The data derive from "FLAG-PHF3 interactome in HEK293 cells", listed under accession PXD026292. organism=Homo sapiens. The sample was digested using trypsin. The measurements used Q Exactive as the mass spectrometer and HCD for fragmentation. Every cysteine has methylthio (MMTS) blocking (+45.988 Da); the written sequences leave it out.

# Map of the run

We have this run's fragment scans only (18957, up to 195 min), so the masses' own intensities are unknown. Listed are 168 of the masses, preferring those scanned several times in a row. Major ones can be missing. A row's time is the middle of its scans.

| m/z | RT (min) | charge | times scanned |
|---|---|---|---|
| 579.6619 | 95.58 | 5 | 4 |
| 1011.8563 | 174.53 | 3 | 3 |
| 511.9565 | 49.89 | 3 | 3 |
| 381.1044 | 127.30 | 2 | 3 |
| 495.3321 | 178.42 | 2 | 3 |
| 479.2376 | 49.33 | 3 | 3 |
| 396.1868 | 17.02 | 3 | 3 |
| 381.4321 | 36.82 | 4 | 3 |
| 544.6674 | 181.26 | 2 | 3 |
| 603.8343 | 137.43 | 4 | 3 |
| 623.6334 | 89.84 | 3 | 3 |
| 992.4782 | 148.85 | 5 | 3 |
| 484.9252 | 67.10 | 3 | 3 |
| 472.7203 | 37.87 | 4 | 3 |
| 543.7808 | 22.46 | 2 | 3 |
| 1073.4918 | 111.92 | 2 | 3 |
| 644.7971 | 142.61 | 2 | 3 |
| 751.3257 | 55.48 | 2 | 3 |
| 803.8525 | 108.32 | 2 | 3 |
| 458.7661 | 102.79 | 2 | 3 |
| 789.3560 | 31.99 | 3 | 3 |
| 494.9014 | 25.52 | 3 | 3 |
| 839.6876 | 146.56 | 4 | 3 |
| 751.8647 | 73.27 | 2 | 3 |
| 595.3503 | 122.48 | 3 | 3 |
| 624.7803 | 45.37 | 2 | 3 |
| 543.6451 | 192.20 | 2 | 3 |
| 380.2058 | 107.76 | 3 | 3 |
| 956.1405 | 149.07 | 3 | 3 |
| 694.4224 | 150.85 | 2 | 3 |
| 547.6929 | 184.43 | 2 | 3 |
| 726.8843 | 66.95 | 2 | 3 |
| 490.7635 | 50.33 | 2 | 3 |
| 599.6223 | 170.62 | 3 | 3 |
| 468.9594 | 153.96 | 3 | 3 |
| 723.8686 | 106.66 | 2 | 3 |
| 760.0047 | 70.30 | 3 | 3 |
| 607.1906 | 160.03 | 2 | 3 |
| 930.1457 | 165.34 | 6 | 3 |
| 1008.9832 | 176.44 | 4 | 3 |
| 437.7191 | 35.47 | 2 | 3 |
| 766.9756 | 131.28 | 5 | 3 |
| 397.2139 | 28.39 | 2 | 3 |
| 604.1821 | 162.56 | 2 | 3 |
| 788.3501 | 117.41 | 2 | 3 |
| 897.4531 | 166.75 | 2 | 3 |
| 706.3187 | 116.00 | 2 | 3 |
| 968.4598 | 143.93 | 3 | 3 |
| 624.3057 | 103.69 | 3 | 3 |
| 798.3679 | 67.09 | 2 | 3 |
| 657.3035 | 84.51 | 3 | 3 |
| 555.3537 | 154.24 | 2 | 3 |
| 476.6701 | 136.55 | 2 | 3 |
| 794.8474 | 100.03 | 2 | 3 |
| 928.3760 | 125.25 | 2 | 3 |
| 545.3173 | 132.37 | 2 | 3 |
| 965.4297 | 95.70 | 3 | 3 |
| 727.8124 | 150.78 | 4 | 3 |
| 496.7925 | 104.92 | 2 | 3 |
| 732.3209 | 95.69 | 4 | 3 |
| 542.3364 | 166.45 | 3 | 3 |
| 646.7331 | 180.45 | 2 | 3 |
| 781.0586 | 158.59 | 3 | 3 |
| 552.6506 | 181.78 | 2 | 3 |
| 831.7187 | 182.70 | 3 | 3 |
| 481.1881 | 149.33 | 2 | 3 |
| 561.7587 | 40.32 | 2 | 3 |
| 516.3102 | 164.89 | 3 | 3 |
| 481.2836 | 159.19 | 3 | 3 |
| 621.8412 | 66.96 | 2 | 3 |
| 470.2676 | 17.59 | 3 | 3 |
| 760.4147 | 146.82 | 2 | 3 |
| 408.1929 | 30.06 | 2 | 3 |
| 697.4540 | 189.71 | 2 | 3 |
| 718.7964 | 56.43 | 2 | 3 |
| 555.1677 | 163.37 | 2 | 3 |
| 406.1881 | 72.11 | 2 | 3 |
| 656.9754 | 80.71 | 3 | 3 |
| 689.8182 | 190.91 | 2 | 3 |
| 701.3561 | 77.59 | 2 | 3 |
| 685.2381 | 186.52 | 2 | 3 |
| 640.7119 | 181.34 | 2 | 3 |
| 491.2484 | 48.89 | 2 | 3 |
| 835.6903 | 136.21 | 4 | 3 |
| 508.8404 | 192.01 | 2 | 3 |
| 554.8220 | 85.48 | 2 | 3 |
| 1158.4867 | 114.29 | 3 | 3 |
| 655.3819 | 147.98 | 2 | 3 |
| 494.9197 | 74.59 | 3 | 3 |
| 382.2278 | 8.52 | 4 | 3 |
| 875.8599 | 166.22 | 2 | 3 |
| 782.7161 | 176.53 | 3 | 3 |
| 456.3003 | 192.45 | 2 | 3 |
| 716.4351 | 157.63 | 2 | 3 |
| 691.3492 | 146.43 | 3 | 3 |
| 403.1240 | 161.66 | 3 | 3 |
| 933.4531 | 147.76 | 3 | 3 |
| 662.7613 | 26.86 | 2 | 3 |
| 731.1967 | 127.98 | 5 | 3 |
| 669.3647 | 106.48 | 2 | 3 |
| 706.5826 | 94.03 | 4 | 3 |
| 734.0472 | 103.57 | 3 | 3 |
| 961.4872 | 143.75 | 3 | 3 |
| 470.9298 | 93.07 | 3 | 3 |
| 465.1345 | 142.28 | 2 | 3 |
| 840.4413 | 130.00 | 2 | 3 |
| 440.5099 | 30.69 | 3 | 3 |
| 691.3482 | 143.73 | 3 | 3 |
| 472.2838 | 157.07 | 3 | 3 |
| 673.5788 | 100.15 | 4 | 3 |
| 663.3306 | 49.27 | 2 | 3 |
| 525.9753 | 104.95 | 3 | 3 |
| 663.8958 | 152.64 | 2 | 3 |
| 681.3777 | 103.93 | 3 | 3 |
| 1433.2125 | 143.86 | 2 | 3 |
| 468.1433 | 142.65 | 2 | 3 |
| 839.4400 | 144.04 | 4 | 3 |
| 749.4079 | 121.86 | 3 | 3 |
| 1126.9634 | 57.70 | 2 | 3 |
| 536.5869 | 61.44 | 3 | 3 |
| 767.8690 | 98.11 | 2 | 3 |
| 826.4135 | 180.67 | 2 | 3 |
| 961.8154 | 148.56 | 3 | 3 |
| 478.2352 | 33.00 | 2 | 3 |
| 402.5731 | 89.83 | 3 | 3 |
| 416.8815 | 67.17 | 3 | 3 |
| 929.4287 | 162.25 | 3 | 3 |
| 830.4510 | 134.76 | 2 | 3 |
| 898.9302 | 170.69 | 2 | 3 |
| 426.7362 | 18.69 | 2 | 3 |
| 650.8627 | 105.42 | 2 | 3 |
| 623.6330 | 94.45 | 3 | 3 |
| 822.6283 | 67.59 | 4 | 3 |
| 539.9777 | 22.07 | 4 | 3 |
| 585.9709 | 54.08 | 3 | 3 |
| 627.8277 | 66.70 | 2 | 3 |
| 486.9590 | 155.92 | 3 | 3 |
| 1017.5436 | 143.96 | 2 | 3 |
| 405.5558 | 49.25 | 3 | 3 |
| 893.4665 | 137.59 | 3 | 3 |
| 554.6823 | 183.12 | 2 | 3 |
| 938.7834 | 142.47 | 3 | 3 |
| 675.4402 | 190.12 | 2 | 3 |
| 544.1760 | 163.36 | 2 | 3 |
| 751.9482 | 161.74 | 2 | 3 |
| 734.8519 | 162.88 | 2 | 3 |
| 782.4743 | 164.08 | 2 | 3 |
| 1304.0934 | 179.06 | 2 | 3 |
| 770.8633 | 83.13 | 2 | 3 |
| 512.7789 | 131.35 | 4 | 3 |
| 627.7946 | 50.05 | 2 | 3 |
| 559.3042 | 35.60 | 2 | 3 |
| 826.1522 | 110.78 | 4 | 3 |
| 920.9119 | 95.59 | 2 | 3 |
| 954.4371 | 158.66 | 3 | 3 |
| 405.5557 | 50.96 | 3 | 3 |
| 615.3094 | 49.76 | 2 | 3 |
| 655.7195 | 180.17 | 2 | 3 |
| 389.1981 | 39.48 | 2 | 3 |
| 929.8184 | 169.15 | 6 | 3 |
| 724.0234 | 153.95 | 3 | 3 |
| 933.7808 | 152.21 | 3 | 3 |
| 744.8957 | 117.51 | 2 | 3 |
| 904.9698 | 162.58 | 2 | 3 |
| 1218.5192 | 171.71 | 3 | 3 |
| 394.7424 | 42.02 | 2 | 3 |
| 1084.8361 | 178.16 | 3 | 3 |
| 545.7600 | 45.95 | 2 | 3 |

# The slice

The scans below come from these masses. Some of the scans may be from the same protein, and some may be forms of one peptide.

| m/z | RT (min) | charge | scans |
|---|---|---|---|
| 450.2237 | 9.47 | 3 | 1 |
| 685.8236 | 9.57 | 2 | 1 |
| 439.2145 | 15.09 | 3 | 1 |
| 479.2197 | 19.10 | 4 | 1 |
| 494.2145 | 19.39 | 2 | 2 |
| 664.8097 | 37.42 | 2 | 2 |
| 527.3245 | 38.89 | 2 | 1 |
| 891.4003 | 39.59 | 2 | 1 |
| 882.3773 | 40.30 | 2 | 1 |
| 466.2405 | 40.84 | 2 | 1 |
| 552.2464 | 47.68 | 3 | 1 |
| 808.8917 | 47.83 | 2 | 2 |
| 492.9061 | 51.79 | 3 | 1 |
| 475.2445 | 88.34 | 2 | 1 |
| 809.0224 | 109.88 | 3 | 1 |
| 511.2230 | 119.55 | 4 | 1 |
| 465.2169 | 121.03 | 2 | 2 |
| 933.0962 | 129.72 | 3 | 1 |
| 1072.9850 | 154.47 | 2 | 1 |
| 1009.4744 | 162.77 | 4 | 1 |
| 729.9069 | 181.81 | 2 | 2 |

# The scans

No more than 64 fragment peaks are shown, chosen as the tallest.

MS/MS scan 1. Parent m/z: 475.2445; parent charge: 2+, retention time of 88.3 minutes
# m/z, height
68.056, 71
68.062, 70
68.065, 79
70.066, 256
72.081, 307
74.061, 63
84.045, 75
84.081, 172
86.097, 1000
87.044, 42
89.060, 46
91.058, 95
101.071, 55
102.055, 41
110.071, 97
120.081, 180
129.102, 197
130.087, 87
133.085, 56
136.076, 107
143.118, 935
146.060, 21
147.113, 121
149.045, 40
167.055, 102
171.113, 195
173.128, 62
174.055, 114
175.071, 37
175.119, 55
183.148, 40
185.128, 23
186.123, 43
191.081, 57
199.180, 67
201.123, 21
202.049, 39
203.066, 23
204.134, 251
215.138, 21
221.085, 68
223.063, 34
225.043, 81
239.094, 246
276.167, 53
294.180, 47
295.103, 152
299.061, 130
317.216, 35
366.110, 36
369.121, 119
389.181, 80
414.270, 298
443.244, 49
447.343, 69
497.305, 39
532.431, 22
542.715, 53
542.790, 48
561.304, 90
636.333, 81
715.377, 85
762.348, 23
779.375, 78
Ions assigned: {"immonium L/I": 86.097, "a2": 143.118, "y4": 414.270, "immonium P": 70.066, "y2": 204.134, "y1-H2O": 129.102, "b2": 171.113, "immonium K-NH3": 84.081, "y1": 147.113, "y5": 561.304, "y1-NH3": 130.087, "y6-CH4SO": 715.377, "b3": 389.181, "y6": 779.375, "prec-CH4SO++": 443.244, "y2-H2O": 186.123, "y5-CH4SO": 497.305, "internal W[+31.9898]M[+15.9949]": 366.110, "y3": 317.216, "y6-NH3": 762.348}
Top hit: GLW[+31.9898]M[+15.9949]PLGK - 90%

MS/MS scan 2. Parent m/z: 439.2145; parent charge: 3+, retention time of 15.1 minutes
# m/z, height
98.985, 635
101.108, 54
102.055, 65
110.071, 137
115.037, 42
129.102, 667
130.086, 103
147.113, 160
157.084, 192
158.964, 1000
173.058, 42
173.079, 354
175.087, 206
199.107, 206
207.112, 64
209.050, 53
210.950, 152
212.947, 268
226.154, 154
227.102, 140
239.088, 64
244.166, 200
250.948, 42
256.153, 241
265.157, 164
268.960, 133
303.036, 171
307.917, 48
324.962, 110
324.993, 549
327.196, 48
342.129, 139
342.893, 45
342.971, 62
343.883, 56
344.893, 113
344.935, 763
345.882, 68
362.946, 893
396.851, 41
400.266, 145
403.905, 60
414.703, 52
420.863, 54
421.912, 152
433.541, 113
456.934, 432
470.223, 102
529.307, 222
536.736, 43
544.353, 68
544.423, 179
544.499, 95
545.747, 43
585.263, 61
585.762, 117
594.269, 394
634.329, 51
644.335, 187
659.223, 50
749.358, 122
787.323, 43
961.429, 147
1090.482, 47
Ions assigned: {"y1-H2O": 129.102, "y9++": 594.269, "y4-H2O++": 256.153, "y4": 529.307, "y2": 244.166, "y5": 644.335, "y4++": 265.157, "y1": 147.113, "b2": 226.154, "y7": 961.429, "y3": 400.266, "b4-NH3++": 227.102, "internal PED": 342.129, "y9-NH3++": 585.762, "prec-NH3+++": 433.541, "y1-NH3": 130.086, "b4": 470.223, "immonium E": 102.055, "b9++": 585.263, "a1": 101.108, "y6-H2O++": 414.703, "y8": 1090.482, "y8++": 545.747, "b8++": 536.736, "b6": 787.323}
Top hit: KPEDW[+15.9949]DERPK - 90%

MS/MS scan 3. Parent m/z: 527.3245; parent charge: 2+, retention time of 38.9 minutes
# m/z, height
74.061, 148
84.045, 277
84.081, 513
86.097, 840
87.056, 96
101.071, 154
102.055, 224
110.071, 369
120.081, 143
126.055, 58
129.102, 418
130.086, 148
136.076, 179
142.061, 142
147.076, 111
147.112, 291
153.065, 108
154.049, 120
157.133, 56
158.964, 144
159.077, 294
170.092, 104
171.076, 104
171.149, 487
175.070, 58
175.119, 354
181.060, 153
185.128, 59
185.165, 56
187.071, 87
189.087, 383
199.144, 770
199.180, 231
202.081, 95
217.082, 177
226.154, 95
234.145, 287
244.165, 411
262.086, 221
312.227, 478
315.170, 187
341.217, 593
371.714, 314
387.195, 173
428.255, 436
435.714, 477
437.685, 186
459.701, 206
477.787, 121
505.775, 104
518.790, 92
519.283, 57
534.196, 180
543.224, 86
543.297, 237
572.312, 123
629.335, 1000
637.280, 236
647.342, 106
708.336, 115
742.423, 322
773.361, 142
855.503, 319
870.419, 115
Ions assigned: {"y6": 629.335, "immonium L/I": 86.097, "b2": 199.144, "internal LIGG": 341.217, "immonium K-NH3": 84.081, "a2": 171.149, "b3": 312.227, "y8++": 428.255, "y1": 175.119, "y7": 742.423, "y8": 855.503, "y7++": 371.714, "y6++": 315.170, "y3": 387.195, "y5": 572.312, "y9++": 477.787}
Top hit: VVLIGGKPDR - 99%

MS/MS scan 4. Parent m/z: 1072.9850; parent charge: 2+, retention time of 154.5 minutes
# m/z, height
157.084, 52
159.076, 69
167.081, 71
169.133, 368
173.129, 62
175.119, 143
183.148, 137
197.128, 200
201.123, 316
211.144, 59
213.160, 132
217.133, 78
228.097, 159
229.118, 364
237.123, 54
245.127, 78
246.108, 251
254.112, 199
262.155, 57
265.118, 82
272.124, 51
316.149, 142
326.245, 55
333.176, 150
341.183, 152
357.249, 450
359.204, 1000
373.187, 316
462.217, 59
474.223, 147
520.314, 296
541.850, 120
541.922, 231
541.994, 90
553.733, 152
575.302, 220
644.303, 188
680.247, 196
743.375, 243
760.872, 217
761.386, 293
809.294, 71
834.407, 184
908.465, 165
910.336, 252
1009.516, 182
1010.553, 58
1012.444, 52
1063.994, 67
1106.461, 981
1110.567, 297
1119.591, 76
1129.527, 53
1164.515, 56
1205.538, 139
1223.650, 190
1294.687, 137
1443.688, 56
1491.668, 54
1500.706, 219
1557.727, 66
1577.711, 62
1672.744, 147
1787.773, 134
Ions assigned: {"y10": 1110.567, "b3": 246.108, "y5": 575.302, "y14": 1500.706, "y11": 1223.650, "y9": 1009.516, "y8": 908.465, "b3-H2O": 228.097, "b4-H2O": 341.183, "y3": 333.176, "b5": 474.223, "y3-NH3": 316.149, "y12": 1294.687, "b2": 159.076, "prec-H2O++": 1063.994, "y15": 1557.727, "y4": 462.217, "y13": 1443.688}
Top hit: SASLDNGGCALTTFSVLEGEK - 90%

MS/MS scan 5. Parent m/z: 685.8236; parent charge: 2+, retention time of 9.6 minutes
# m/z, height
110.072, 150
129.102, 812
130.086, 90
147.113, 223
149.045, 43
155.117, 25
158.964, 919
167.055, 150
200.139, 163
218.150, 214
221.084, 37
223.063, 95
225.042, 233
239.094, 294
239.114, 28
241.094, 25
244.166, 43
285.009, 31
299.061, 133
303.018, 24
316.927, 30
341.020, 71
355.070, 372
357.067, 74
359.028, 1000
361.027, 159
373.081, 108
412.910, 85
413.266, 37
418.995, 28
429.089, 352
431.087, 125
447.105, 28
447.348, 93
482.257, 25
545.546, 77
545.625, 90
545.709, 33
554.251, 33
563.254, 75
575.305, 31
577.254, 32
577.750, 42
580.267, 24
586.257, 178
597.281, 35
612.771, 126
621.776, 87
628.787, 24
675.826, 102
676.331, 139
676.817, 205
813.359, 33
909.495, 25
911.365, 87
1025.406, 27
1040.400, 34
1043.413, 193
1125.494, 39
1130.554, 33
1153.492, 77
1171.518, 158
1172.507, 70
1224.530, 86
Ions assigned: no assignments
Top hit: none found

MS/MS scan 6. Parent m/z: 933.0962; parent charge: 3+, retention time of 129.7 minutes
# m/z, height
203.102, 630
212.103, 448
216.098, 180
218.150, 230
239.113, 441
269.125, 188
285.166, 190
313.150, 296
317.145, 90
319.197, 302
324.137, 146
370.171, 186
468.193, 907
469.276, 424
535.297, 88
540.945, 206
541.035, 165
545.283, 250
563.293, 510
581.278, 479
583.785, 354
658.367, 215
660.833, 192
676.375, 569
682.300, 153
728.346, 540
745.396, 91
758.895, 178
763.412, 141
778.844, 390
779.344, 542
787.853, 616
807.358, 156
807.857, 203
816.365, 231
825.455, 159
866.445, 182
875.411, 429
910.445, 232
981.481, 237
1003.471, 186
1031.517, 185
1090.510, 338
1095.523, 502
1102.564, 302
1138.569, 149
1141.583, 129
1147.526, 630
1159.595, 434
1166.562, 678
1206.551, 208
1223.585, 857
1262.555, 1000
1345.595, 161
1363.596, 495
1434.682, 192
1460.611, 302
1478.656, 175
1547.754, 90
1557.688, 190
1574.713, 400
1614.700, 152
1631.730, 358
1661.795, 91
Ions assigned: {"y11": 1262.555, "y4": 468.193, "b13": 1223.585, "b12": 1166.562, "y10": 1147.526, "y14++": 787.853, "b7": 676.375, "y14-NH3++": 779.344, "y6": 728.346, "b6": 563.293, "b11": 1095.523, "y12": 1363.596, "y5": 581.278, "internal PN": 212.103, "b2": 239.113, "y7": 875.411, "y14": 1574.713, "y14-H2O++": 778.844, "y15": 1631.730, "b12++": 583.785, "y9": 1090.510, "y13-NH3": 1460.611, "y3": 319.197, "b12-CH4SO": 1102.564, "internal PNT": 313.150, "b6-H2O": 545.283, "b10": 981.481, "b9": 910.445, "y15++": 816.365, "y2": 218.150, "b7-H2O": 658.367, "b13-NH3": 1206.551, "y15-NH3++": 807.857, "b15": 1434.682, "internal GPN": 269.125, "internal GPNT": 370.171, "y8": 1003.471, "internal NT": 216.098, "y12-H2O": 1345.595, "y15-H2O++": 807.358, "y12++": 682.300, "y15-NH3": 1614.700, "a12": 1138.569, "b8": 763.412, "b8-H2O": 745.396, "a6": 535.297}
Top hit: HTGPGILSM[+15.9949]ANAGPNTN[+0.9840]GSQFFICTAK - 99%

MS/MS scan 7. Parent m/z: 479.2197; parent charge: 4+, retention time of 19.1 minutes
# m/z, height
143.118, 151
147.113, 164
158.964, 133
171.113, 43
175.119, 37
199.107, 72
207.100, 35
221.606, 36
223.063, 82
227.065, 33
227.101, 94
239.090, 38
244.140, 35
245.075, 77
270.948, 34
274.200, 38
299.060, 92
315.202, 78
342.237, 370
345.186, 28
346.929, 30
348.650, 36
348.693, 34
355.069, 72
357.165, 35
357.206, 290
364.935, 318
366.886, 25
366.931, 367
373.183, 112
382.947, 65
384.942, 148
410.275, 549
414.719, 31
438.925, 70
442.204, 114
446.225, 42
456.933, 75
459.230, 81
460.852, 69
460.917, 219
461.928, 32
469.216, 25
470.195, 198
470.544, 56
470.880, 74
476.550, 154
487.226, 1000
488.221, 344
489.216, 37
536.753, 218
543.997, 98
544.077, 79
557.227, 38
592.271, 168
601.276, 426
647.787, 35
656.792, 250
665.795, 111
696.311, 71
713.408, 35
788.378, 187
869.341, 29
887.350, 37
Ions assigned: {"b4": 487.226, "y10++": 601.276, "y6++": 357.206, "y11-H2O++": 656.792, "y9++": 536.753, "b4-NH3": 470.195, "y10-H2O++": 592.271, "y1": 147.113, "y12+++": 476.550, "b3": 373.183, "y11++": 665.795, "internal PE": 227.101, "a4": 459.230, "y3": 315.202, "internal ED": 245.075, "internal PE-CO": 199.107, "b6-NH3++": 348.650, "b6++": 357.165, "b2": 244.140, "y6": 713.408, "y6-NH3++": 348.693, "internal ED-H2O": 227.065, "y7++": 414.719, "a3": 345.186, "b4-H2O": 469.216}
Top hit: SRENPEEDEDQRNPAK - 99%

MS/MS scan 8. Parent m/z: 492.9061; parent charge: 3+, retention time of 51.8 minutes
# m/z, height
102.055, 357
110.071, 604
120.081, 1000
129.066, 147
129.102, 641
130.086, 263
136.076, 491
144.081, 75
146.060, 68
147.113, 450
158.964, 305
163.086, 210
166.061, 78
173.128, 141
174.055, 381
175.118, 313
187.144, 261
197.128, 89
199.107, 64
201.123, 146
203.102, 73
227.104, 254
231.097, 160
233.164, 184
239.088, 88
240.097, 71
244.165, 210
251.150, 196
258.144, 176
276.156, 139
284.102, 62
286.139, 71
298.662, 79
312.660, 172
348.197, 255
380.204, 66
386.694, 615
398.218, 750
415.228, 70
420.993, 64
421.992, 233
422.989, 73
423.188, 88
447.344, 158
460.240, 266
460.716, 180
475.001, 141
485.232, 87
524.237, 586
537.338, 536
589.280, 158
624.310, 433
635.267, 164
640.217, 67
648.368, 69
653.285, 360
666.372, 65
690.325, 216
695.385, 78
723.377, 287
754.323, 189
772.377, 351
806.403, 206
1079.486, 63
Ions assigned: {"immonium F": 120.081, "b3": 398.218, "y1-H2O": 129.102, "immonium H": 110.071, "y4": 524.237, "y1": 147.113, "b5": 624.310, "y5": 653.285, "immonium E": 102.055, "b6": 723.377, "y4-CH4SO": 460.240, "y1-NH3": 130.086, "internal PE": 227.104, "y6-CH4SO": 690.325, "internal LH": 251.150, "y6": 754.323, "a2": 233.164, "y2-H2O": 258.144, "b5++": 312.660, "y5-H2O": 635.267, "internal TE": 231.097, "y5-CH4SO": 589.280, "internal VT": 201.123, "internal VT-CO": 173.128, "y2": 276.156, "y3": 423.188, "a6": 695.385, "internal TE-CO": 203.102, "b3-H2O": 380.204, "internal PE-CO": 199.107, "y9": 1079.486}
Top hit: FLHPEVTETM[+15.9949]EK - 99%

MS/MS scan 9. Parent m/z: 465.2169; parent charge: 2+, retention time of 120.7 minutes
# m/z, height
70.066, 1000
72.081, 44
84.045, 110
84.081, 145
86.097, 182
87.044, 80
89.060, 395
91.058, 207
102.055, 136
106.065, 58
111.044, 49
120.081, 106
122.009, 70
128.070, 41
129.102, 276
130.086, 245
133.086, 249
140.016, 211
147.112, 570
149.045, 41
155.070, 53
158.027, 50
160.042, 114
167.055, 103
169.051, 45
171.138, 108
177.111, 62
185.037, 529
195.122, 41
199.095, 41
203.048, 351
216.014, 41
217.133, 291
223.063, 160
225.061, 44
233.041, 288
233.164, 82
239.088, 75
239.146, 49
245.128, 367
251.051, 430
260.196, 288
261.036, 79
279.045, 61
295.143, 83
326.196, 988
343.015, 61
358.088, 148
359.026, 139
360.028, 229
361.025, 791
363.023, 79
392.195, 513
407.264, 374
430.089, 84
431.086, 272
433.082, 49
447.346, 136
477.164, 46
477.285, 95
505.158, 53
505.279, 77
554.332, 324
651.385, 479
Ions assigned: {"immonium P": 70.066, "y5++": 326.196, "y1": 147.112, "internal PFF": 392.195, "y5": 651.385, "a2": 251.051, "y3": 407.264, "internal PF": 245.128, "y4": 554.332, "internal PF-CO": 217.133, "y2": 260.196, "y1-H2O": 129.102, "y1-NH3": 130.086, "immonium L/I": 86.097, "b3-H2O": 358.088, "immonium K-NH3": 84.081, "a1": 102.055, "immonium E-H2O": 84.045, "immonium F": 120.081, "internal FF": 295.143, "b2-H2O": 261.036, "internal PFFI": 505.279, "b2": 279.045, "b4-H2O": 505.158}
Top hit: ECPFFIK - 99%

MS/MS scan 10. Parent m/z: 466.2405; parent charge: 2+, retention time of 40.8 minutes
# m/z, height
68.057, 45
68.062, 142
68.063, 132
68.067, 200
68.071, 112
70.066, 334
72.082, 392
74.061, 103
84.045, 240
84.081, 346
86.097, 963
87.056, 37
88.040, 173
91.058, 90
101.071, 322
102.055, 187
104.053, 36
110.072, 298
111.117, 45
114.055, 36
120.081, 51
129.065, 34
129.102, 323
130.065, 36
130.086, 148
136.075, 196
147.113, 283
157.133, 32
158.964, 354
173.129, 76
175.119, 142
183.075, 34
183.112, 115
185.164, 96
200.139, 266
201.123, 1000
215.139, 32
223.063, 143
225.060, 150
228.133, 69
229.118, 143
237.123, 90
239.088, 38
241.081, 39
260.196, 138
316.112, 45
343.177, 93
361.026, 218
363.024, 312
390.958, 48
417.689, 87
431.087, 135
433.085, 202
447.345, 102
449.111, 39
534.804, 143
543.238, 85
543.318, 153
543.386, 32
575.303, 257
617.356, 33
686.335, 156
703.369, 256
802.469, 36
Ions assigned: {"a2": 201.123, "immonium L/I": 86.097, "immonium K-NH3": 84.081, "y1-H2O": 129.102, "immonium Q": 101.071, "y1": 147.113, "y5": 575.303, "immonium E-H2O": 84.045, "immonium E": 102.055, "a1": 88.040, "y6-NH3": 686.335, "y1-NH3": 130.086, "b2": 229.118, "y2": 260.196, "y6-H2O++": 343.177, "b5": 543.238, "internal GEE": 316.112}
Top hit: DLQGEEIK - 99%

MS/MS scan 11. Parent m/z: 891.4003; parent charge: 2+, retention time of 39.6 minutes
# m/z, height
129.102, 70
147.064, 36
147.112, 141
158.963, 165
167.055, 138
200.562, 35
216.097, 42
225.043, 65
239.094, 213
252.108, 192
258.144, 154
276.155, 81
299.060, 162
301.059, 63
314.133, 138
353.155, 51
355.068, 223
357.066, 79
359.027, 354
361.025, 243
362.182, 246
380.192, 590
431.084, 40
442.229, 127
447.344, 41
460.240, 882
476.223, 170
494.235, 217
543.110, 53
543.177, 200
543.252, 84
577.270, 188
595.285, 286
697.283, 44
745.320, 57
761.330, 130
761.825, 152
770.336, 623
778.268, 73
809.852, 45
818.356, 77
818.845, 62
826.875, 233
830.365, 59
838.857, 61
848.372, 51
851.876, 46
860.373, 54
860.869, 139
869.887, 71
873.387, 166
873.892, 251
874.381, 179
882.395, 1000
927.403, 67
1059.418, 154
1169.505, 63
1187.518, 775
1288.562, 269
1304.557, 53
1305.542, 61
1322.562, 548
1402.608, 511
Ions assigned: {"prec-H2O++": 882.395, "y4": 460.240, "y11": 1187.518, "y14++": 770.336, "b3": 380.192, "b12": 1322.562, "y13": 1402.608, "b5": 595.285, "y12": 1288.562, "b3-H2O": 362.182, "y15++": 826.875, "b4": 494.235, "internal HN": 252.108, "b5-H2O": 577.270, "b4-H2O": 476.223, "y2-H2O": 258.144, "y14-NH3++": 761.825, "y1": 147.112, "internal PSE": 314.133, "y14-H2O++": 761.330, "y4-H2O": 442.229, "y2": 276.155, "y1-H2O": 129.102, "y9": 927.403, "y11-H2O": 1169.505, "b12-NH3": 1305.542, "b14-NH3++": 745.320, "b12-H2O": 1304.557, "internal HNT": 353.155, "internal NT": 216.097}
Top hit: ELHNTPYGTASEPSEK plus a sodium ion in place of a proton (+21.982 Da), site not determined - 90%

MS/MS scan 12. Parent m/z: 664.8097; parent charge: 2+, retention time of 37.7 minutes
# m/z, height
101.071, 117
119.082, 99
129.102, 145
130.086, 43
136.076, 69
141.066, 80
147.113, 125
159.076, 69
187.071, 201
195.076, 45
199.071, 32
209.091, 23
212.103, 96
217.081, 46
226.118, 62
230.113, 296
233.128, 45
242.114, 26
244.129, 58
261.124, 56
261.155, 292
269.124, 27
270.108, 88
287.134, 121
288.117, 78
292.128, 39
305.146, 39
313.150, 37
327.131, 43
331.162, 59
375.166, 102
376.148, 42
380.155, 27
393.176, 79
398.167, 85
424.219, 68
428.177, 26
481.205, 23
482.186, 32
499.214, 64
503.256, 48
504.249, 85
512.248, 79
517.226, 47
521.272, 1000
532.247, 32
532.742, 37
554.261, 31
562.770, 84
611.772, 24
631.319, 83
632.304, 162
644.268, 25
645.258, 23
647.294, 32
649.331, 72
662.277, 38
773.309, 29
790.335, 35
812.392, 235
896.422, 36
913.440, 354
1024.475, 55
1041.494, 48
Ions assigned: {"y4": 521.272, "y7": 913.440, "internal TQ": 230.113, "y2": 261.155, "y6": 812.392, "b2": 187.071, "y5-NH3": 632.304, "y1-H2O": 129.102, "y1": 147.113, "immonium Q": 101.071, "internal PYN": 375.166, "internal TQ-H2O": 212.103, "b3-H2O": 270.108, "y4-NH3": 504.249, "b4-H2O": 398.167, "y9-H2O++": 562.770, "internal QTY": 393.176, "y8-H2O++": 512.248, "b3": 288.117, "y5": 649.331, "immonium Y": 136.076, "a2": 159.076, "y3": 424.219, "b5-H2O": 499.214, "internal QP": 226.118, "internal TQT": 331.162, "y2-NH3": 244.129, "internal PY": 261.124, "y8-NH3": 1024.475, "y8": 1041.494, "b5": 517.226, "internal DT": 217.081, "internal PY-CO": 233.128, "y1-NH3": 130.086, "internal YQ": 292.128, "b6-H2O": 662.277, "internal TQT-H2O": 313.150, "y7-NH3": 896.422, "b7-H2O": 790.335, "internal DT-H2O": 199.071}
Top hit: ADTQTYQPYNK - 99%

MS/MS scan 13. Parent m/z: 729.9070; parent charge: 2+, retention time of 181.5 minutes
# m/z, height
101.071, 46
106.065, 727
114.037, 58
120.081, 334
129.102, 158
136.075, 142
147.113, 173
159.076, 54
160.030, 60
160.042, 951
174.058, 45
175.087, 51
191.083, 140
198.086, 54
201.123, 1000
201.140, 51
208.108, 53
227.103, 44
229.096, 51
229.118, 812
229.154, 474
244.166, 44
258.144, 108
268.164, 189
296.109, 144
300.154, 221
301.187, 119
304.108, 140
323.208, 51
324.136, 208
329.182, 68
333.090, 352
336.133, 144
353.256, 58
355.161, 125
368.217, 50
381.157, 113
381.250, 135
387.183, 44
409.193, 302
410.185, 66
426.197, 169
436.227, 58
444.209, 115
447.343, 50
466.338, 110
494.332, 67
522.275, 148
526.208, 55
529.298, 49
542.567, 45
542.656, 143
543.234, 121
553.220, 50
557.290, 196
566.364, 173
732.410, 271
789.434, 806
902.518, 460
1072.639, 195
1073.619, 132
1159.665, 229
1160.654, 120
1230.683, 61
Ions assigned: {"a2": 201.123, "b2": 229.118, "y7": 789.434, "y8": 902.518, "y3": 409.193, "y6": 732.410, "y11": 1159.665, "b3": 300.154, "b6": 557.290, "internal IGP": 268.164, "y1": 147.113, "b5-H2O": 426.197, "y1-H2O": 129.102, "y4": 522.275, "y2": 296.109, "internal LIGP": 381.250, "b5": 444.209, "internal SGL": 258.144, "internal IASG": 329.182, "y12": 1230.683, "internal AS": 159.076, "a6": 529.298, "b4": 387.183}
Top hit: DIASGLIGPLIICK - 99%

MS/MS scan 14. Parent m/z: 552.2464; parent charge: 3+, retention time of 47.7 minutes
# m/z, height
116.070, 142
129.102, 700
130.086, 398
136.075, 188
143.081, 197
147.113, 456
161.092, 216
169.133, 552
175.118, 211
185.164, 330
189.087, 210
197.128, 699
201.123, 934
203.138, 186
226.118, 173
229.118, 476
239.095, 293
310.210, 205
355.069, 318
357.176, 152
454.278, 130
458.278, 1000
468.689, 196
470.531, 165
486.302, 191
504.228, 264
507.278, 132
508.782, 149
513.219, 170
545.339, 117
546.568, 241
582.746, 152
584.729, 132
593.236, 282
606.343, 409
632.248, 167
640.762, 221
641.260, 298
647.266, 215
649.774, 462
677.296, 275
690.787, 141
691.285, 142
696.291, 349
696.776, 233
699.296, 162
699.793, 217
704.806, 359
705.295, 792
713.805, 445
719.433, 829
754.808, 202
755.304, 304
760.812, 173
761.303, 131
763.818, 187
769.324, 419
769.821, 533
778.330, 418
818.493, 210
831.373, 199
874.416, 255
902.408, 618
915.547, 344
Ions assigned: {"a2": 201.123, "y13-NH3++": 705.295, "y1-H2O": 129.102, "y14-NH3++": 769.821, "b2": 229.118, "y12++": 649.774, "y1": 147.113, "y13++": 713.805, "y14-H2O++": 769.324, "y14++": 778.330, "y1-NH3": 130.086, "y13-H2O++": 704.806, "y12-NH3++": 641.260, "y11++": 593.236, "prec-NH3+++": 546.568, "b3": 357.176, "y11-NH3++": 584.729}
Top hit: VEQLGAEGNVEESQK with a calcium ion in place of two protons (+37.947 Da) (unlocalised) - 40%

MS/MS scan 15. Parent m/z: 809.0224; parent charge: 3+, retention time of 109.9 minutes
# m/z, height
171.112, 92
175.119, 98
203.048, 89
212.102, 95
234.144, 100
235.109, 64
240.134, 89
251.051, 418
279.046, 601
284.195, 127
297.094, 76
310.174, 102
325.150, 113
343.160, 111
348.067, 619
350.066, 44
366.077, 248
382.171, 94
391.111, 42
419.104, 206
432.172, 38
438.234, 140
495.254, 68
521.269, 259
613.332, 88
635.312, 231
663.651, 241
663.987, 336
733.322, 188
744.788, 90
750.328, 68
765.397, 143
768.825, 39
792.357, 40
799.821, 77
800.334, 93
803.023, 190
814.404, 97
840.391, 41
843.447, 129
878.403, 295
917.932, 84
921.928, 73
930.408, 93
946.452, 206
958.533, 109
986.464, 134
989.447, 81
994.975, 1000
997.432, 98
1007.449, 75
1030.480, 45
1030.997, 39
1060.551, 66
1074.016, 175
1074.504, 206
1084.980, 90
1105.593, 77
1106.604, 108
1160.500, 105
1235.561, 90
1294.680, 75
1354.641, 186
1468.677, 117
Ions assigned: {"y17++": 994.975, "b3-H2O": 348.067, "b2": 279.046, "a2": 251.051, "y4": 521.269, "b3": 366.077, "y5": 635.312, "y16++": 946.452, "b4-H2O": 419.104, "prec-H2O+++": 803.023, "y6-NH3": 733.322, "y19++": 1074.016, "y12++": 765.397, "y17-NH3++": 986.464, "y14++": 843.447, "internal IDN": 343.160, "y2": 310.174, "internal NP": 212.102, "y15++": 917.932, "y6": 750.328, "y18++": 1030.480}
Top hit: CESAPGCGVWQRPVIDNPNYK - 99%

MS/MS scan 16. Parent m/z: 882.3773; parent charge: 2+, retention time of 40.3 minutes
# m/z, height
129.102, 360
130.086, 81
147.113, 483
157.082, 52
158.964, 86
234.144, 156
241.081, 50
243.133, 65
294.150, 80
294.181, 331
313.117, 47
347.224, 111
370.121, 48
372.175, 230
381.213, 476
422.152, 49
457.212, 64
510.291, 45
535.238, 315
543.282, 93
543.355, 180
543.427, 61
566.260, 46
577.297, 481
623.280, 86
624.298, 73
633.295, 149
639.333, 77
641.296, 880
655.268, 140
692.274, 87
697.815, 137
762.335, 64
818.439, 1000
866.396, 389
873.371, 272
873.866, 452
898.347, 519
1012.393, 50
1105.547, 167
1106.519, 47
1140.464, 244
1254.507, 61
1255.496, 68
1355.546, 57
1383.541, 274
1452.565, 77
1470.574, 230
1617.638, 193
Ions assigned: {"b7": 898.347, "y1": 147.113, "y3": 381.213, "prec-NH3++": 873.866, "y8": 866.396, "y1-H2O": 129.102, "y2": 294.181, "b12": 1383.541, "prec-H2O++": 873.371, "b10": 1140.464, "b13": 1470.574, "b14": 1617.638, "y11++": 633.295, "b5": 655.268, "y12++": 697.815, "b12++": 692.274, "y1-NH3": 130.086, "b13-H2O": 1452.565, "y5": 624.298, "internal RQDG": 457.212, "y13++": 762.335, "b11": 1254.507, "a12": 1355.546, "b2": 241.081, "b9": 1012.393, "b3": 370.121}
Top hit: [-17.0265]-QEEERQDGGQNESFK - 99%

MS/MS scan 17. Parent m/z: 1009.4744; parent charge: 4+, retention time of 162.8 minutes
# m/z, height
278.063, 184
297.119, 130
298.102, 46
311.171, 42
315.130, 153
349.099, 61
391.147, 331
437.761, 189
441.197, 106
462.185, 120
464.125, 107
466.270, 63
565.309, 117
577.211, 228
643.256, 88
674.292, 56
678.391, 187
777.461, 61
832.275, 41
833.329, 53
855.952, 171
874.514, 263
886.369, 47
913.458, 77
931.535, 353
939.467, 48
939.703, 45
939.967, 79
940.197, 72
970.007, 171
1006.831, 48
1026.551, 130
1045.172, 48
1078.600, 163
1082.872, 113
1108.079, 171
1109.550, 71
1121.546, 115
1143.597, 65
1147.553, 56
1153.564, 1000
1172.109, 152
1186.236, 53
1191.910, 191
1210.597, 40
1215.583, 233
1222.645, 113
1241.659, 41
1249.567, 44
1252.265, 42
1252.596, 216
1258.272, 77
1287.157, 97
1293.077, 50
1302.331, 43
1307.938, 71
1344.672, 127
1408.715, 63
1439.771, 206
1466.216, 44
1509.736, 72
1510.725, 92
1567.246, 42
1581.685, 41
Ions assigned: {"y30+++": 1153.564, "y8": 931.535, "b3": 391.147, "y7": 874.514, "y32+++": 1215.583, "b5": 577.211, "y12": 1439.771, "y31+++": 1191.910, "y7++": 437.761, "y5": 678.391, "internal CQ": 278.063, "y14++": 855.952, "y16++": 970.007, "y18++": 1108.079, "y9": 1078.600, "internal QAD": 315.130, "y20++": 1172.109, "y17++": 1026.551, "y23++": 1344.672, "b4": 462.185, "y4": 565.309, "y21++": 1222.645, "y28+++": 1082.872, "internal CQAD": 464.125, "internal DPDL": 441.197, "y22++": 1287.157, "internal PDLDSD": 643.256, "y15++": 913.458, "y33+++": 1258.272, "y26++": 1509.736, "y34+++": 1307.938, "y19++": 1143.597, "y8++": 466.270, "y24++": 1408.715, "y6": 777.461, "internal CQA": 349.099, "y26+++": 1006.831, "y27+++": 1045.172, "y24+++": 939.467, "y25++": 1466.216, "y27++": 1567.246, "y10": 1241.659}
Top hit: LCQADPDLDSDKDETGAYLIDRDPTYFGPVLNYLR - 99%

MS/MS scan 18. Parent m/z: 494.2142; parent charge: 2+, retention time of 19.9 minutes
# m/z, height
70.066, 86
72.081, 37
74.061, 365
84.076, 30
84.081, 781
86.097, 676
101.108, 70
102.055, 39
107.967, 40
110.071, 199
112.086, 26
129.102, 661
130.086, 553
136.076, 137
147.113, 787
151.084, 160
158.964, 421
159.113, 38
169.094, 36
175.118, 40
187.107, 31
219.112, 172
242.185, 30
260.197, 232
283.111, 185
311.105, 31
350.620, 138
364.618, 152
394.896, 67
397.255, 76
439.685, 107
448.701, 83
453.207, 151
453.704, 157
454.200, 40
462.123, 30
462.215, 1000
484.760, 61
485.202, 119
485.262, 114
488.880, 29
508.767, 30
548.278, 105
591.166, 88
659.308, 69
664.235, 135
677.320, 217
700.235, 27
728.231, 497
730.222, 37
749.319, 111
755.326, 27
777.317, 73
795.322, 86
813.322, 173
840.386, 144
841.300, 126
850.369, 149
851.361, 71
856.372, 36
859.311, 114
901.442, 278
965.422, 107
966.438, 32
Ions assigned: {"prec-CH4SO++": 462.215, "y1": 147.113, "immonium K-NH3": 84.081, "immonium L/I": 86.097, "y1-H2O": 129.102, "y1-NH3": 130.086, "b5": 728.231, "y2": 260.197, "y5": 677.320, "immonium H": 110.071, "a2": 283.111, "b5++": 364.618, "y6": 840.386, "immonium Y": 136.076, "b5-CH4SO": 664.235, "prec-H2O++": 485.202, "y4": 548.278, "b4": 591.166, "y3": 397.255, "b6-CH4SO": 777.317, "immonium K": 101.108, "y5-H2O": 659.308, "immonium E": 102.055, "b2": 311.105, "y2-H2O": 242.185, "a5": 700.235}
Top hit: M[+15.9949]YEEHLK + a sodium ion in place of a proton (+21.982 Da) (site open) - 90%

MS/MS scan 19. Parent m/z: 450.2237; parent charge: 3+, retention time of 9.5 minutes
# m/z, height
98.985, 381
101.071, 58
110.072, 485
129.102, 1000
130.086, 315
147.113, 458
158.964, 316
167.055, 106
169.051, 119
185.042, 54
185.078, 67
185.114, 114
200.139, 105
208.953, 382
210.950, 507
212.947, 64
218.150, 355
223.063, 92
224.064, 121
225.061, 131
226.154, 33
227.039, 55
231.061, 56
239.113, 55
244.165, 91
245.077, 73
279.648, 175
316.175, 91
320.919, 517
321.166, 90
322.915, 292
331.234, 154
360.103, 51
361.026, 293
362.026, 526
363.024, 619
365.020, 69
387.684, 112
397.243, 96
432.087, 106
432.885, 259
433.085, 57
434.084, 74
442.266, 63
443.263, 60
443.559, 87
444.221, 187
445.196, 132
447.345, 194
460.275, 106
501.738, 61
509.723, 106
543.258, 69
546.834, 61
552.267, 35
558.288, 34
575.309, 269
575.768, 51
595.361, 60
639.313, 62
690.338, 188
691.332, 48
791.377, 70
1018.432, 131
Ions assigned: {"y1-H2O": 129.102, "y1": 147.113, "y2": 218.150, "y1-NH3": 130.086, "y5": 575.309, "prec-H2O+++": 444.221, "b5++": 279.648, "y3": 331.234, "b8++": 445.196, "b9": 1018.432, "b7++": 387.684, "y4": 460.275, "b9++": 509.723, "b2": 200.139, "b6-H2O++": 321.166, "y7": 791.377, "y4-H2O": 442.266, "y11++": 639.313, "b4": 443.263, "internal DDE": 360.103, "b5": 558.288}
Top hit: AKKDDTDDEIAK - 99%

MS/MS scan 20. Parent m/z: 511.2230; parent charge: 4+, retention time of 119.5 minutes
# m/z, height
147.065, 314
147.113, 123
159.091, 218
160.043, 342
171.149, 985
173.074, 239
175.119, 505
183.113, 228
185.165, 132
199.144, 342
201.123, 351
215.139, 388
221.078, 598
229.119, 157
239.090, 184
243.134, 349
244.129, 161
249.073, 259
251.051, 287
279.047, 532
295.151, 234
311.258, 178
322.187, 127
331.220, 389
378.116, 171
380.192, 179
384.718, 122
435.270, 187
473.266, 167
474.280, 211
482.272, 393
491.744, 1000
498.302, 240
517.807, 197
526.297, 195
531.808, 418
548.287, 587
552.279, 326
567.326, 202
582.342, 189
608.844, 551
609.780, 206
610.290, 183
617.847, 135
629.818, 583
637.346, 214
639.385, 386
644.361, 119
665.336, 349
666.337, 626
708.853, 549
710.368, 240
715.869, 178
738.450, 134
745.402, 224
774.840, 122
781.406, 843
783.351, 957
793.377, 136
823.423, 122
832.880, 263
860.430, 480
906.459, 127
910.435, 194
Ions assigned: {"y8++": 491.744, "y13++": 783.351, "a2": 221.078, "y9++": 548.287, "y10++": 629.818, "y12++": 708.853, "y1": 175.119, "y2": 331.220, "y11++": 665.336, "y14++": 832.880, "b2": 249.073, "b3": 378.116, "y13-NH3++": 774.840}
Top hit: VCEVCSAYLGLHDNDRR - 99%

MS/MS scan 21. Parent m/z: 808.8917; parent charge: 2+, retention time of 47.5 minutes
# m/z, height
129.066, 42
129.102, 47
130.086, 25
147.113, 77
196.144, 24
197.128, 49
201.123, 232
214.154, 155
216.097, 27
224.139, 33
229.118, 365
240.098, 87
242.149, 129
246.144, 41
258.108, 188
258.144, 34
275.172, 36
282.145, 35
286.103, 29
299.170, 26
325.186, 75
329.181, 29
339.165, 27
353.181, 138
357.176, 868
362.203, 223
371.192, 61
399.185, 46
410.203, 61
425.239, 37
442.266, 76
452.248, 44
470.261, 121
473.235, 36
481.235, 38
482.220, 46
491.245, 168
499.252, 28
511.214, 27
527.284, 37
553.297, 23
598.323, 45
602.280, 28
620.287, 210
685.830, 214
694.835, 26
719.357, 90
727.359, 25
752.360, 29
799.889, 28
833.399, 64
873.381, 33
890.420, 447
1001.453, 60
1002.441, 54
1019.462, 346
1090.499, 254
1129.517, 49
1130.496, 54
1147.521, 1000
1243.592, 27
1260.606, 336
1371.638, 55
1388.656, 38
Ions assigned: {"y11": 1147.521, "b3": 357.176, "y8": 890.420, "b2": 229.118, "y9": 1019.462, "y12": 1260.606, "y10": 1090.499, "a2": 201.123, "y3": 362.203, "y13-H2O++": 685.830, "y5": 620.287, "internal EQ": 258.108, "y4": 491.245, "internal QL-CO": 214.154, "internal EQL-H2O": 353.181, "internal QL": 242.149, "b4": 470.261, "y6": 719.357, "internal EQ-H2O": 240.098, "y1": 147.113, "a4": 442.266, "y7": 833.399, "internal EQL": 371.192, "y9-H2O": 1001.453, "y13-NH3": 1371.638, "y11-NH3": 1130.496, "y9-NH3": 1002.441, "y11-H2O": 1129.517, "y1-H2O": 129.102, "b6": 598.323, "b4-H2O": 452.248, "internal GA": 129.066, "y13": 1388.656, "b5": 527.284, "y4-H2O": 473.235, "y2": 275.172, "y2-NH3": 258.144, "a3": 329.181, "prec-H2O++": 799.889, "y5-H2O": 602.280, "b3-H2O": 339.165, "internal SQ": 216.097, "internal QLG": 299.170, "y13++": 694.835, "y1-NH3": 130.086, "b7": 727.359}
Top hit: VEQLGAEGNVEESQK - 99%

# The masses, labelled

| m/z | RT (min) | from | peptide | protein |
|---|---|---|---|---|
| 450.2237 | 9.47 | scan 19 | AKKDDTDDEIAK | CANX |
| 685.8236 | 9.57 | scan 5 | unassigned | - |
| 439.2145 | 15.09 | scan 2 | KPEDW[+15.9949]DERPK | CANX |
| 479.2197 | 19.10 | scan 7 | SRENPEEDEDQRNPAK | SOAT1 |
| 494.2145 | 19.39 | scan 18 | M[+15.9949]YEEHLK with a sodium ion in place of a proton (+21.982 Da) (unlocalised) | ERH |
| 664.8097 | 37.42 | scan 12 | ADTQTYQPYNK | ERH |
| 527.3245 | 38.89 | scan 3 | VVLIGGKPDR | HNRNPK |
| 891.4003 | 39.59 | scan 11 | ELHNTPYGTASEPSEK, carrying a sodium ion in place of a proton (+21.982 Da) at an undetermined site | KCTD5 |
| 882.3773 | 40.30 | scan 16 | [-17.0265]-QEEERQDGGQNESFK | DDX46 |
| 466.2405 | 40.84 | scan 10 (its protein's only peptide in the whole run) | DLQGEEIK | FANCD2 (rests on one peptide) |
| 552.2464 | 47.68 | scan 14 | VEQLGAEGNVEESQK with a calcium ion in place of two protons (+37.947 Da) (unlocalised) (only a guess) | LUC7L2, if the peptide is right |
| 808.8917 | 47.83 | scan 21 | VEQLGAEGNVEESQK | LUC7L2 |
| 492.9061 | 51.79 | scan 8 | FLHPEVTETM[+15.9949]EK | UBL4A |
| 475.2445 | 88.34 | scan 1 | GLW[+31.9898]M[+15.9949]PLGK | RP9 |
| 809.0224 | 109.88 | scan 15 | CESAPGCGVWQRPVIDNPNYK | CANX |
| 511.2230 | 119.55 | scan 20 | VCEVCSAYLGLHDNDRR | LUC7L2 (or a close relative) |
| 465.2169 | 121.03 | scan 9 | ECPFFIK | RP9 |
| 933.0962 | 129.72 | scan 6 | HTGPGILSM[+15.9949]ANAGPNTN[+0.9840]GSQFFICTAK | PPIA |
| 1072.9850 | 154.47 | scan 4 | SASLDNGGCALTTFSVLEGEK | SOAT1 |
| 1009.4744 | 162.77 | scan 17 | LCQADPDLDSDKDETGAYLIDRDPTYFGPVLNYLR | KCTD5 |
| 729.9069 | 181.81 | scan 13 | DIASGLIGPLIICK | CP |

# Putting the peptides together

- Scans 1 and 9: 2 peptides of Retinitis pigmentosa 9 protein (RP9, Q8TA86). These scans cover residues 91-98 and 119-125 of its 221 residues.
- Scans 2, 15 and 19: 3 peptides of Calnexin (CANX, P27824). These scans cover residues 88-99, 283-292 and 360-380 of its 592 residues.
- Scans 4 and 7: 2 peptides of Sterol O-acyltransferase 1 (SOAT1, P35610). These scans cover residues 16-31 and 84-104 of its 550 residues.
- Scans 11 and 17: 2 peptides of BTB/POZ domain-containing protein KCTD5 (KCTD5, Q9NXV2). These scans cover residues 73-107 and 208-223 of its 234 residues.
- Scans 12 and 18: 2 peptides of Enhancer of rudimentary homolog (ERH, P84090). These scans cover residues 35-41 and 74-84 of its 104 residues.
- Scans 20 and 21: 2 peptides of Putative RNA-binding protein Luc7-like 2 (LUC7L2, Q9Y383). These scans cover residues 140-154 and 189-205 of its 392 residues. 1 of the peptides could also come from a close relative. Scan 14 may belong here too.